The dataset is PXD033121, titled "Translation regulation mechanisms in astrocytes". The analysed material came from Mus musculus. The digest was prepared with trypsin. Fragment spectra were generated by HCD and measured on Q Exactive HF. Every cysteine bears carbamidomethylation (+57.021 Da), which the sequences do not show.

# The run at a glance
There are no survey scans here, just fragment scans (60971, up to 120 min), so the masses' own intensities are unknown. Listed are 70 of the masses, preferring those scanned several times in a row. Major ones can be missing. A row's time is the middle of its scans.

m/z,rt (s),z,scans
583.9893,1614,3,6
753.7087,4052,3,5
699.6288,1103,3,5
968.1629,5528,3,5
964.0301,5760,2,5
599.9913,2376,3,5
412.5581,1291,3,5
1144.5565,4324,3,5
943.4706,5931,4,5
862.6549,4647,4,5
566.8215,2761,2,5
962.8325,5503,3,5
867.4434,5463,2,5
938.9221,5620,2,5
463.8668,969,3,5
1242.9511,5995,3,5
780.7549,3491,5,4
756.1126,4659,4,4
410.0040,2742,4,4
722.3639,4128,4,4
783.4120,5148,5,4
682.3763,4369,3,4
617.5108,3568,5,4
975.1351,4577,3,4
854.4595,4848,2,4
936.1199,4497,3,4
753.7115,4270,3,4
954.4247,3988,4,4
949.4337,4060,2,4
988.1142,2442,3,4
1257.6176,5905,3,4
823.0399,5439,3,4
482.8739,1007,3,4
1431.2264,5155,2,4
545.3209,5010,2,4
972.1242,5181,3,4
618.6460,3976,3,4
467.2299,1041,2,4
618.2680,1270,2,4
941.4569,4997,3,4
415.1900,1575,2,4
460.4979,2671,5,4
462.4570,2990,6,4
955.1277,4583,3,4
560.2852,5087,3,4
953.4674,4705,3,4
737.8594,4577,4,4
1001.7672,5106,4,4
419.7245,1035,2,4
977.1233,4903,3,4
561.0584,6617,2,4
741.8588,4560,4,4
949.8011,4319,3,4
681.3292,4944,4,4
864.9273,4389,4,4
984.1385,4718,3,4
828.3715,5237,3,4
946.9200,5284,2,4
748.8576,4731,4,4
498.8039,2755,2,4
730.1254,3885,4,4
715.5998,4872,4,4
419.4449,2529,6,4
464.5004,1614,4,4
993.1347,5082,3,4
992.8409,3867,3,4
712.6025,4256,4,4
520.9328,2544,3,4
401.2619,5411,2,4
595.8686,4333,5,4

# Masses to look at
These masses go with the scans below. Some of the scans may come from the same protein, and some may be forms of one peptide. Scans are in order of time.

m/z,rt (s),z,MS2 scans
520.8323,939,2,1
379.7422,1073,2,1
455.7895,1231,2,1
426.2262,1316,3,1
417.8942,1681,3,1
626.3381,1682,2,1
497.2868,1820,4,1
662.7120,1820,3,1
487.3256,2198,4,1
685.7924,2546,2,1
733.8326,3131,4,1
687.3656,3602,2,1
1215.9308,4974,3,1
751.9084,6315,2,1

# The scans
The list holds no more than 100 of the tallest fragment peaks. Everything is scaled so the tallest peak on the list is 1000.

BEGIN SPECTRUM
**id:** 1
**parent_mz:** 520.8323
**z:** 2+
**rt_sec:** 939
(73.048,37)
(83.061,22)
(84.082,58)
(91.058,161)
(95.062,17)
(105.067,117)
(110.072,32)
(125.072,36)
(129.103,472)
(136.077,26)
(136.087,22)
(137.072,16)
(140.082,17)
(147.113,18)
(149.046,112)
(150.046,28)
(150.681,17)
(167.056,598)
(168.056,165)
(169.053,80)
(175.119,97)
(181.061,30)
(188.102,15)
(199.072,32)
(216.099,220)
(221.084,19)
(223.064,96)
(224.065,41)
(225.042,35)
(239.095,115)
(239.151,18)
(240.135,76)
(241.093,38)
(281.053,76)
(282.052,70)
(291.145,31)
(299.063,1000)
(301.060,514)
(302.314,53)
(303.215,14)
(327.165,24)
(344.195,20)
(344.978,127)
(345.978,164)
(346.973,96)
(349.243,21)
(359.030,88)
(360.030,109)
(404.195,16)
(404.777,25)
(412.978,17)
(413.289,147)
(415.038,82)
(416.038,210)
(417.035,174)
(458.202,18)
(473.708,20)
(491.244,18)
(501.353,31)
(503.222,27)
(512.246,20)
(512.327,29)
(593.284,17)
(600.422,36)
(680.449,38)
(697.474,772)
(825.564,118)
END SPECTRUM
Assignments: 175.119 y1, 303.215 y2, 501.353 y4, 600.422 y5, 697.474 y6, 349.243 y6^2+, 825.564 y7, 413.289 y7^2+, 216.099 b2, 344.195 b3, 680.449 y6-NH3, 404.777 y7-NH3^2+, 199.072 b2-NH3, 327.165 b3-NH3, 188.102 a2, 84.082 imm. K-NH3
Putative peptide: SQKPVVVKR [99%]

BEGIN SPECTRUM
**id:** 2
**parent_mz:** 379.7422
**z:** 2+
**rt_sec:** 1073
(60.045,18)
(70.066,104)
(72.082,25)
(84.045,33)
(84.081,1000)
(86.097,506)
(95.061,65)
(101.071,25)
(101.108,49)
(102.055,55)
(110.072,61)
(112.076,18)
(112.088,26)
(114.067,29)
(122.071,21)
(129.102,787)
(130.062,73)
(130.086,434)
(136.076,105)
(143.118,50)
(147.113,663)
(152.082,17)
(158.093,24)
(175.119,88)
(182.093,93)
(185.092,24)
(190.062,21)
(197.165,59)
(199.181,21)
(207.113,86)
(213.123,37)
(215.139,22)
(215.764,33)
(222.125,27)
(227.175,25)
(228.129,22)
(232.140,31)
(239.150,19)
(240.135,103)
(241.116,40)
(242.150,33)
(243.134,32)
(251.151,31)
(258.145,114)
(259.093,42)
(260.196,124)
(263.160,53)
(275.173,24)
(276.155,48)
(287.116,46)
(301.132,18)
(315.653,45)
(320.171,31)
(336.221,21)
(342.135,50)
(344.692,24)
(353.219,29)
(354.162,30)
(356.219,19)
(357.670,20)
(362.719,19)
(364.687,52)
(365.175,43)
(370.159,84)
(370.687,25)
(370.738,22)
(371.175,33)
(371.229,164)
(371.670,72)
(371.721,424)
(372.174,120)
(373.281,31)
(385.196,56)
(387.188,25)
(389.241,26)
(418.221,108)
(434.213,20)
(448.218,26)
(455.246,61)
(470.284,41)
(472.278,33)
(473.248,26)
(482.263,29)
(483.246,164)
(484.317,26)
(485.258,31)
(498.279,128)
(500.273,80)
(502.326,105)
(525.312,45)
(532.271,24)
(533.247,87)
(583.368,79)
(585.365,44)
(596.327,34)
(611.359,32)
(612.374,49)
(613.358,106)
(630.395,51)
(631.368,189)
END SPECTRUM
Assignments: 147.113 y1, 260.196 y2, 243.134 b2, 371.229 b3, 612.374 b6, 129.102 y1-H2O, 130.086 y1-NH3, 353.219 b3-H2O, 482.263 b5-NH3, 102.055 a1, 215.139 a2, 370.738 precursor-H2O^2+, 242.150 internal GAL, 84.045 imm. E-H2O, 84.081 imm. K-NH3, 86.097 imm. L/I, 101.108 imm. K
Putative peptide: EIKGALK [40%]; else KAGLLEK [10%]

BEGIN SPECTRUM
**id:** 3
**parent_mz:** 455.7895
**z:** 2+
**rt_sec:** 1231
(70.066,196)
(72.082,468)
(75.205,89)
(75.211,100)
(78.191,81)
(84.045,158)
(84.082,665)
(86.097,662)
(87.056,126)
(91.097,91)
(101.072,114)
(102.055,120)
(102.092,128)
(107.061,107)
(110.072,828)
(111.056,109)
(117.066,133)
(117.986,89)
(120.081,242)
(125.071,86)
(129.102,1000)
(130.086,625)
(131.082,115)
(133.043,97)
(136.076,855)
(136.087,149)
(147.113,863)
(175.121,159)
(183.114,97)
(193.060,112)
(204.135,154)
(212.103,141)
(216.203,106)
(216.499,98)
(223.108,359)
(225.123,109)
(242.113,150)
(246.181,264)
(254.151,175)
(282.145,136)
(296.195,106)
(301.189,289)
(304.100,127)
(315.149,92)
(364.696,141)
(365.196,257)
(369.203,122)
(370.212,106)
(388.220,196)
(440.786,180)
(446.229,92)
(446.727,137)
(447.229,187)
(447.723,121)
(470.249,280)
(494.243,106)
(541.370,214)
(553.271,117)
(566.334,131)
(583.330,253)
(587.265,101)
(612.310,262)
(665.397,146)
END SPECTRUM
Assignments: 147.113 y1, 246.181 y2, 541.370 y5, 242.113 b2, 370.212 b3, 566.334 b5, 665.397 b6, 129.102 y1-H2O, 130.086 y1-NH3, 296.195 internal PVV, 70.066 imm. P, 72.082 imm. V, 84.045 imm. Q-NH3, 84.082 imm. K-NH3, 101.072 imm. Q
Putative peptide: [Delta:H(2)C(2)]-SQKPVVVK [85%]

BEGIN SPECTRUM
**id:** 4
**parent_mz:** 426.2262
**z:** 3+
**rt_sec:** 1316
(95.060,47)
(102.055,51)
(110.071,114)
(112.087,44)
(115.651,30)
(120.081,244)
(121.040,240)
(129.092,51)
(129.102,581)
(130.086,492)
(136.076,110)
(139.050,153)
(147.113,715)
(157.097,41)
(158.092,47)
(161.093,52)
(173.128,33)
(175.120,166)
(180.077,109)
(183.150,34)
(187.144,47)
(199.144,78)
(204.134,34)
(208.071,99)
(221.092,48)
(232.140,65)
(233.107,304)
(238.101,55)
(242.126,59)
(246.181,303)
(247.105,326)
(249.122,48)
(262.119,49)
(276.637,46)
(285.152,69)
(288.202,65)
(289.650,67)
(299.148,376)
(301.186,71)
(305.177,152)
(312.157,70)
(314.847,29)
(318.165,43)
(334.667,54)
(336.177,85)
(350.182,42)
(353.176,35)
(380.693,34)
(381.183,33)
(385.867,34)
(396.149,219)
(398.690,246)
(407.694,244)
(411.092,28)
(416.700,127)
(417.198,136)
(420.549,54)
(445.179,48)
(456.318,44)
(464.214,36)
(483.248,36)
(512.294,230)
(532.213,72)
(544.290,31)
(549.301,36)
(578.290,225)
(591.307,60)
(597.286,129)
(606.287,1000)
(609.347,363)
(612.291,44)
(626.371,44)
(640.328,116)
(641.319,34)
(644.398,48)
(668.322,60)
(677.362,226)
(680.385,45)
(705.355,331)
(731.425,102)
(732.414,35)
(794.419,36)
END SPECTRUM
Assignments: 175.120 y1, 288.202 y2, 512.294 y4, 609.347 y5, 305.177 y5^2+, 680.385 y6, 794.419 y7, 336.177 b2, 483.248 b3, 242.126 b3^2+, 597.286 b4, 299.148 b4^2+, 668.322 b5, 334.667 b5^2+, 158.092 y1-NH3, 318.165 b2-H2O, 640.328 a5, 420.549 precursor-NH3^3+, 110.071 imm. H, 112.087 imm. R-NH3, 120.081 imm. F
Putative peptide: [Acetyl]-RHFNAPSHIR [70%]

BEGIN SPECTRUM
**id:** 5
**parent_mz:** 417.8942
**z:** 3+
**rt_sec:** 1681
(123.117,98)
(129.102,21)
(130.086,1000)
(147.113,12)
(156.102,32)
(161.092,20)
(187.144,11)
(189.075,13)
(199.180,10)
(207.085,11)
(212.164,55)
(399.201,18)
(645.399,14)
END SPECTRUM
Assignments: 147.113 y1, 129.102 y1-H2O, 130.086 y1-NH3
Putative peptide: LDAQVQELHAK [60%]

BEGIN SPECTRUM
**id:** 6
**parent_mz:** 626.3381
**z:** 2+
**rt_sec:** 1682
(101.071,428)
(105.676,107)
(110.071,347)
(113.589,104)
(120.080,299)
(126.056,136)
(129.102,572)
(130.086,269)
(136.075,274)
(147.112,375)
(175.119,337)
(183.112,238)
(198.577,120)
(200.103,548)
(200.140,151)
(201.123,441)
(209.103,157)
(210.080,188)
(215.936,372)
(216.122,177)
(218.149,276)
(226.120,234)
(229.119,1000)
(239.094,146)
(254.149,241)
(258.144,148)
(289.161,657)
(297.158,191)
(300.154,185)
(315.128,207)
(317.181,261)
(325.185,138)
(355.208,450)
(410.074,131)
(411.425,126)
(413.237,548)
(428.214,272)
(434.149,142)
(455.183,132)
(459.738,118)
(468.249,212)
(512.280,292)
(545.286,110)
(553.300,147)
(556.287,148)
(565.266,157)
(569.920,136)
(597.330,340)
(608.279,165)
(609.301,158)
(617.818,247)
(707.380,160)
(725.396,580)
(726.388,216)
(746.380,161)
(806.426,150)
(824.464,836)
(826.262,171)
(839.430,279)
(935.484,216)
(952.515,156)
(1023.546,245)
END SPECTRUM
Assignments: 147.112 y1, 218.149 y2, 355.208 y3, 597.330 y5, 725.396 y6, 824.464 y7, 952.515 y8, 1023.546 y9, 512.280 y9^2+, 229.119 b2, 300.154 b3, 428.214 b4, 129.102 y1-H2O, 130.086 y1-NH3, 200.140 y2-H2O, 707.380 y6-H2O, 935.484 y8-NH3, 468.249 y8-NH3^2+, 201.123 a2, 617.818 precursor-NH3^2+, 200.103 internal AQ, 209.103 internal HA, 315.128 internal DAQ, 101.071 imm. Q, 110.071 imm. H
Putative peptide: LDAQVQELHAK [99%]

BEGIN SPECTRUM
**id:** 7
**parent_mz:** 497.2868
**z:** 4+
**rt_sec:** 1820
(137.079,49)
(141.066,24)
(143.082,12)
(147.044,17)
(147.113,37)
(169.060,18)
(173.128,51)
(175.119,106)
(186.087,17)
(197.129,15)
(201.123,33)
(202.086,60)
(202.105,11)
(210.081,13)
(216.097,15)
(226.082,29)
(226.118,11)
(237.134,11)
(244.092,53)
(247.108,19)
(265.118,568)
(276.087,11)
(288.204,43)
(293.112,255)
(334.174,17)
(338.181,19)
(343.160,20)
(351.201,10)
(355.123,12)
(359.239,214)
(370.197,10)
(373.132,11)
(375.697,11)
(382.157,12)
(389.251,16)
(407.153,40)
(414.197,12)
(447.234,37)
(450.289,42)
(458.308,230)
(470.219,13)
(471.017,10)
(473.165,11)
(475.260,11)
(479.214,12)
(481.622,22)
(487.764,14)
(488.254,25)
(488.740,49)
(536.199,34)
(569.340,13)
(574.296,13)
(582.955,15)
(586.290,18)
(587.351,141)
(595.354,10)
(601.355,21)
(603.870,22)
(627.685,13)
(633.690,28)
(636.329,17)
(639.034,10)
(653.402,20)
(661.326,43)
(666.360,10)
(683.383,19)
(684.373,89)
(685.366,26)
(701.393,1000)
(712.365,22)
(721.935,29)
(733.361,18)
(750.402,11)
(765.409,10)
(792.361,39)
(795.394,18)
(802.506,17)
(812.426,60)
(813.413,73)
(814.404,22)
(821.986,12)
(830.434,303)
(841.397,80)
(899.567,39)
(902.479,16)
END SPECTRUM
Assignments: 175.119 y1, 389.251 y3, 802.506 y7, 899.567 y8, 450.289 y8^2+, 603.870 y11^2+, 653.402 y12^2+, 721.935 y13^2+, 481.622 y13^3+, 821.986 y15^2+, 639.034 y18^3+, 186.087 b2, 636.329 b13^2+, 595.354 y11-NH3^2+, 169.060 b2-NH3, 226.082 b3-NH3
Putative peptide: ANGTTVHVGIHPSKVVITR [90%]
Probable co-eluting peptide: YENEVALR [z=2] - 288.204 y2, 293.112 b2, 359.239 y3, 407.153 b3, 458.308 y4, 536.199 b4, 587.351 y5, 701.393 y6, 830.434 y7

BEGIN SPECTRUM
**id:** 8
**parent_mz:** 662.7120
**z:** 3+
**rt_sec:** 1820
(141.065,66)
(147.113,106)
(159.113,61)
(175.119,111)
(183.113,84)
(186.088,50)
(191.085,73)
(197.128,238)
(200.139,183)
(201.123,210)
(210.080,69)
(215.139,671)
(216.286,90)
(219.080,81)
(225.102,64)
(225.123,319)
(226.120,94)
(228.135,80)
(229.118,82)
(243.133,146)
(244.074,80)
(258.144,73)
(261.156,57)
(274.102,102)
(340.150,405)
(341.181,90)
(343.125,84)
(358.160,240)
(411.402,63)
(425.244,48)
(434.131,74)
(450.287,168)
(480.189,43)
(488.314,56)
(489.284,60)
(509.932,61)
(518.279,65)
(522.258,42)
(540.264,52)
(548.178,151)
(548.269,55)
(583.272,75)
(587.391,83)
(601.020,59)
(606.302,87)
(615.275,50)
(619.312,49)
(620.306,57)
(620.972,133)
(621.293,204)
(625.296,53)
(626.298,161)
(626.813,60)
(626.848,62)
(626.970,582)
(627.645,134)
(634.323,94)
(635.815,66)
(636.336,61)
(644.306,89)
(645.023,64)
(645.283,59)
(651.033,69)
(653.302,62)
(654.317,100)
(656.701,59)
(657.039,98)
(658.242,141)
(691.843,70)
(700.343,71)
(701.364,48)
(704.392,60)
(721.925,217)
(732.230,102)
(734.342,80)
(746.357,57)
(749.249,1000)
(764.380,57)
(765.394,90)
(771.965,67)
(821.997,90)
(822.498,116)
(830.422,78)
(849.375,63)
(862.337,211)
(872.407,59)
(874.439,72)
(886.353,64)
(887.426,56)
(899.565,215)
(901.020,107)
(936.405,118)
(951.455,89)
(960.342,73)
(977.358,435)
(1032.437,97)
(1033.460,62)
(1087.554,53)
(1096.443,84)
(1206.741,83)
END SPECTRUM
The same neutral mass as scan 7, in a different charge state and at about the same time. The peaks in common include that scan's b2, b13^2+, y1, y8, y8^2+, y13^2+ and y15^2+.
Assignments: 175.119 y1, 488.314 y4, 587.391 y5, 899.565 y8, 450.287 y8^2+, 1206.741 y11, 721.925 y13^2+, 821.997 y15^2+, 901.020 y17^2+, 601.020 y17^3+, 186.088 b2, 1087.554 b11, 636.336 b13^2+, 225.102 b3-H2O, 656.701 precursor-H2O^3+, 657.039 precursor-NH3^3+, 822.498 y15^2+ M+1
Putative peptide: ANGTTVHVGIHPSKVVITR [90%]

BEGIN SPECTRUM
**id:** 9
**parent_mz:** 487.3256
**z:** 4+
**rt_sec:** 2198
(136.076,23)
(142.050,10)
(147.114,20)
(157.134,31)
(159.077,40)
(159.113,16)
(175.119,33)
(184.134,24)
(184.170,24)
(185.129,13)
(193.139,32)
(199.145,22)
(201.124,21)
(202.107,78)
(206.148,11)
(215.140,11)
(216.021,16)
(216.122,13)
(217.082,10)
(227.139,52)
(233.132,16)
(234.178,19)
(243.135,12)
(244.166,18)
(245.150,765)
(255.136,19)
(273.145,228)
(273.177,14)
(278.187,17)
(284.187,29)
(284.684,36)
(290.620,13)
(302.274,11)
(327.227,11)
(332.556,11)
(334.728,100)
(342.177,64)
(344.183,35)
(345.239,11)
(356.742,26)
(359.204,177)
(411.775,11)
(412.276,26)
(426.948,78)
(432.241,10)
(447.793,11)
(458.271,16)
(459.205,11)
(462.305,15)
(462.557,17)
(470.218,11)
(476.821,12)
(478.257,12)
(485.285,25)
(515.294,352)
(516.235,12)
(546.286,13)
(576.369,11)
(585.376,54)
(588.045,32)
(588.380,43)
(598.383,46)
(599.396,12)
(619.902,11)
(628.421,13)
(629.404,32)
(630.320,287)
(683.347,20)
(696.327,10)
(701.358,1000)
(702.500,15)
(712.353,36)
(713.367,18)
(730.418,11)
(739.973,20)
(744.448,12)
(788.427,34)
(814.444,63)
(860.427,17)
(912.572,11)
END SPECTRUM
Assignments: nothing assigned
Putative peptide: no confident match

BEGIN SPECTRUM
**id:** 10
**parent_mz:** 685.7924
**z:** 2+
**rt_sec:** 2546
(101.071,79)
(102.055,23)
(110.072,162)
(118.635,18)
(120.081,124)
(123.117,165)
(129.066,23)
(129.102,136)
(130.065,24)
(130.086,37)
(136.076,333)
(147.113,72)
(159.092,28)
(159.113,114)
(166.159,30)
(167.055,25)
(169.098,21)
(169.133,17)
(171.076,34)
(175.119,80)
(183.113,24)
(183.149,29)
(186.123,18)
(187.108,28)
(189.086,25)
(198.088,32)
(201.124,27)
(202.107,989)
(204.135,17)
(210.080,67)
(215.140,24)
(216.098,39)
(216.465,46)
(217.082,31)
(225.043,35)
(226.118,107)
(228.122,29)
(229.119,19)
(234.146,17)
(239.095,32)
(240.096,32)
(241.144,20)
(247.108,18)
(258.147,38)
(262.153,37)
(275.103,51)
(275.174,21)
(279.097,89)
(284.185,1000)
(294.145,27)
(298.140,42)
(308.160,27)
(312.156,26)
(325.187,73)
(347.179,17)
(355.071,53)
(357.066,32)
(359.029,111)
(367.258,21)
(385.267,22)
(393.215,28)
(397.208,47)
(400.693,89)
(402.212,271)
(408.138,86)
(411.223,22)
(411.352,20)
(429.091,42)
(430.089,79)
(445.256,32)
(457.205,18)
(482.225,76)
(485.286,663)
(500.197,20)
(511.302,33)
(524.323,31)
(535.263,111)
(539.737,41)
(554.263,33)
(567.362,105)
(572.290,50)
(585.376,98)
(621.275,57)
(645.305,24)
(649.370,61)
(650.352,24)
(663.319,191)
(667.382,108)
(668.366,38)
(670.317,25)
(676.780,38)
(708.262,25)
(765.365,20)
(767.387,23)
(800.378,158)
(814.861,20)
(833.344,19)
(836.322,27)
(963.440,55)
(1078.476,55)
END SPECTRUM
Assignments: 175.119 y1, 262.153 y2, 535.263 y4, 663.319 y5, 800.378 y6, 400.693 y6^2+, 963.440 y7, 482.225 y7^2+, 1078.476 y8, 539.737 y8^2+, 621.275 y9^2+, 408.138 b3, 708.262 b5, 836.322 b6, 645.305 y5-H2O, 275.103 b2-H2O, 102.055 a1, 676.780 precursor-H2O^2+, 101.071 imm. Q, 110.072 imm. H, 136.076 imm. Y, 159.092 imm. W
Putative peptide: [Acetyl]-SYDYHQSWSR [99%]

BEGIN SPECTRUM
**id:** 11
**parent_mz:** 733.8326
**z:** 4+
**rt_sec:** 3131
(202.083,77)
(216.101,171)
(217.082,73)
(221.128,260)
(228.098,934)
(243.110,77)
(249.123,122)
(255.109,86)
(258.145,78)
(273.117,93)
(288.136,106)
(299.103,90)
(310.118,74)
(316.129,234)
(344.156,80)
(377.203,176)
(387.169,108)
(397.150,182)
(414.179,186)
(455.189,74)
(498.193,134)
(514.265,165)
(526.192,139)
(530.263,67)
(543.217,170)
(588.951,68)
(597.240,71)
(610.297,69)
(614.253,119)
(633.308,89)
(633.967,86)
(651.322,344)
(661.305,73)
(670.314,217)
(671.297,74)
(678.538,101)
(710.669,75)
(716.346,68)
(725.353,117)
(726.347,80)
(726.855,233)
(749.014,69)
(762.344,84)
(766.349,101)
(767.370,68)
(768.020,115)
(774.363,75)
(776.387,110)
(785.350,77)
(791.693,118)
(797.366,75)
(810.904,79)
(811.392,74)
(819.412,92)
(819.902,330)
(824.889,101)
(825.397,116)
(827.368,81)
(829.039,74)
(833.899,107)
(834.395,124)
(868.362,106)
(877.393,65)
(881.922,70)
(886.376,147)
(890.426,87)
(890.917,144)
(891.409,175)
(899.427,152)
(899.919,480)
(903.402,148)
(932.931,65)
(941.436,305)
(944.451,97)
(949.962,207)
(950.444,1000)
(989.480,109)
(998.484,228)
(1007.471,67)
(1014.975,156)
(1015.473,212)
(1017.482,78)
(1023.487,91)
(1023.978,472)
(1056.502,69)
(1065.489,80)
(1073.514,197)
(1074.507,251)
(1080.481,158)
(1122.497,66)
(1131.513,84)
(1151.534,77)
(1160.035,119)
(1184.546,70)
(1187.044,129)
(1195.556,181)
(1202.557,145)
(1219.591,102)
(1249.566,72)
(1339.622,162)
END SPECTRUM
Assignments: nothing assigned
Putative peptide: unassigned

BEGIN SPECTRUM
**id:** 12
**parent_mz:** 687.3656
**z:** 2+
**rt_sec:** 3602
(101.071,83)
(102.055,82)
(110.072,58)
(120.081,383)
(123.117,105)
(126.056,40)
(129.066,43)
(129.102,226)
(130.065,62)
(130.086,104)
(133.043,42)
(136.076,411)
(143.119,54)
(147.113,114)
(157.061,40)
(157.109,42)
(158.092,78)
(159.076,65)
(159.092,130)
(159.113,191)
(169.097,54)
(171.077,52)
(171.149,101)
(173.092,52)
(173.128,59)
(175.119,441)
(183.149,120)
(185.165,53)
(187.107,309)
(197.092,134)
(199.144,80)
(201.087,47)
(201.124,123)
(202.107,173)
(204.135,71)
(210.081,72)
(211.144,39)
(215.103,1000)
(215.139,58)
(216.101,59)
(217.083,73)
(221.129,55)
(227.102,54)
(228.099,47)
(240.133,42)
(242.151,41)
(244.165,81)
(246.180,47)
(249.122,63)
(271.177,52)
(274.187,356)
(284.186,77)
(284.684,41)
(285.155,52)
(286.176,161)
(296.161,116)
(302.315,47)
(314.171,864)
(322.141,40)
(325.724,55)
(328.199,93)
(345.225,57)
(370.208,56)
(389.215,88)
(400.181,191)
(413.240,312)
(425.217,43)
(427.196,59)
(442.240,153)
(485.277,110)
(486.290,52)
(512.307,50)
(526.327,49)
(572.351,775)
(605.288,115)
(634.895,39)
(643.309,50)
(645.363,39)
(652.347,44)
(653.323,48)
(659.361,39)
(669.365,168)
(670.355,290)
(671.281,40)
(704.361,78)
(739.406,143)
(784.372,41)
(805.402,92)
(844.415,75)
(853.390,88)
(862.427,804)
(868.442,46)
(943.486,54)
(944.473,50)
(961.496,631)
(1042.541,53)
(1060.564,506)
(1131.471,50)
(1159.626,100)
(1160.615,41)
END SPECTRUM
Assignments: 175.119 y1, 274.187 y2, 389.215 y3, 605.288 y5, 704.361 y6, 805.402 y7, 862.427 y8, 961.496 y9, 1060.564 y10, 1159.626 y11, 215.103 b2, 314.171 b3, 413.240 b4, 512.307 b5, 157.109 y1-H2O, 158.092 y1-NH3, 844.415 y8-H2O, 943.486 y9-H2O, 944.473 y9-NH3, 197.092 b2-H2O, 296.161 b3-H2O, 187.107 a2, 286.176 a3, 159.076 internal GT, 171.149 internal VV-CO, 173.128 internal TV-CO, 199.144 internal VV, 201.124 internal TV, 217.083 internal TD
Putative peptide: [Acetyl]-TAVVVGTVTDDVR [80%]

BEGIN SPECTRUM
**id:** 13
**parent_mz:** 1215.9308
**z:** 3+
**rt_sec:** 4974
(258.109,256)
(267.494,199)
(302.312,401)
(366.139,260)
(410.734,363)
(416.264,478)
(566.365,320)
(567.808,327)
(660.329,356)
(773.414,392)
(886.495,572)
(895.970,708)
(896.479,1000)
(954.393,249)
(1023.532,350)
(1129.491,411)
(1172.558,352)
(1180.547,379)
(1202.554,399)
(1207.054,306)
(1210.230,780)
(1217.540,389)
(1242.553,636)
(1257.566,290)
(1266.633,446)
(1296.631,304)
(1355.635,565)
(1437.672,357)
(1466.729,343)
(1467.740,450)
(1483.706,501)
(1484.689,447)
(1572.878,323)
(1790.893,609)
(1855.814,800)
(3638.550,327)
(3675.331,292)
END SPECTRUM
Assignments: 416.264 y3, 660.329 y5, 773.414 y6, 886.495 y7, 1266.633 y10, 895.970 y15^2+, 1129.491 b9, 1242.553 b10, 1355.635 b11, 1483.706 b12, 1855.814 b15, 567.808 y9-NH3^2+, 1210.230 precursor-NH3^3+, 258.109 internal QE, 896.479 y15^2+ M+1
Putative peptide: SYIDRDSEYLLQENEPNLSLDQHLLEDLQR [90%]

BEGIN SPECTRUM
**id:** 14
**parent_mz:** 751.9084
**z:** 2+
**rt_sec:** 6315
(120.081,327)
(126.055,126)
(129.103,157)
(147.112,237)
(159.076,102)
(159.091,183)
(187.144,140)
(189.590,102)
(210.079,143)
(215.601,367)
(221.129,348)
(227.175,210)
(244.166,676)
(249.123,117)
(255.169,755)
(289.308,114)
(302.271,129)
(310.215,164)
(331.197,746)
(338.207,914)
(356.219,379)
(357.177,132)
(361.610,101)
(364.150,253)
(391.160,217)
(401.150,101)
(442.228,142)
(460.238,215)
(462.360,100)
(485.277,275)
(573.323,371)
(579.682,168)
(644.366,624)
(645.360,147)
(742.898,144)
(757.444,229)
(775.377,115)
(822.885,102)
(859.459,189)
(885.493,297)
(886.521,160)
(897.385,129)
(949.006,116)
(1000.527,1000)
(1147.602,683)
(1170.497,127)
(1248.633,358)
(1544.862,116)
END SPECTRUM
Assignments: 147.112 y1, 244.166 y2, 331.197 y3, 460.238 y4, 573.323 y5, 644.366 y6, 757.444 y7, 885.493 y8, 1000.527 y9, 1147.602 y10, 1248.633 y11, 255.169 b2, 356.219 b3, 859.459 b7, 129.103 y1-H2O, 442.228 y4-H2O, 338.207 b3-H2O, 485.277 b4-H2O, 227.175 a2, 742.898 precursor-H2O^2+, 221.129 internal TF-CO, 249.123 internal TF, 357.177 internal DQL, 364.150 internal TFD, 391.160 internal FDQ, 120.081 imm. F
Putative peptide: [Formyl]-ILTFDQLALESPK [85%]

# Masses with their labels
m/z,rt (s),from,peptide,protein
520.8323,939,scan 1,SQKPVVVKR,Rpl28
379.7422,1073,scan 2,EIKGALK (only a guess),-
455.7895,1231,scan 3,[Delta:H(2)C(2)]-SQKPVVVK,Rpl28
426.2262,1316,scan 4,[Acetyl]-RHFNAPSHIR (uncertain),"Rpl26, if the peptide is right"
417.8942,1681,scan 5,LDAQVQELHAK (uncertain),"Myh10, if the peptide is right"
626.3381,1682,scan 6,LDAQVQELHAK,Myh10
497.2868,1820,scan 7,ANGTTVHVGIHPSKVVITR,Rpl26
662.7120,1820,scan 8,ANGTTVHVGIHPSKVVITR,Rpl26
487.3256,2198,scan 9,no label,-
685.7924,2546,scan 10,[Acetyl]-SYDYHQSWSR,Dhx36
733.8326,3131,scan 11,no label,-
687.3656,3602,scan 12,[Acetyl]-TAVVVGTVTDDVR (uncertain),"Rpl18, if the peptide is right"
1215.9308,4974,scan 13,SYIDRDSEYLLQENEPNLSLDQHLLEDLQR,Dhx36
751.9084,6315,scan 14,[Formyl]-ILTFDQLALESPK,Rpl18

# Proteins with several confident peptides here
- Scans 1 and 3: 2 peptides of Large ribosomal subunit protein eL28 (Rpl28, P41105). These scans cover residues 120-128 of its 137 residues.
- Scans 10 and 13: 2 peptides of ATP-dependent DNA/RNA helicase DHX36 (Dhx36, Q8VHK9). These scans cover residues 2-11 and 154-183 of its 1001 residues.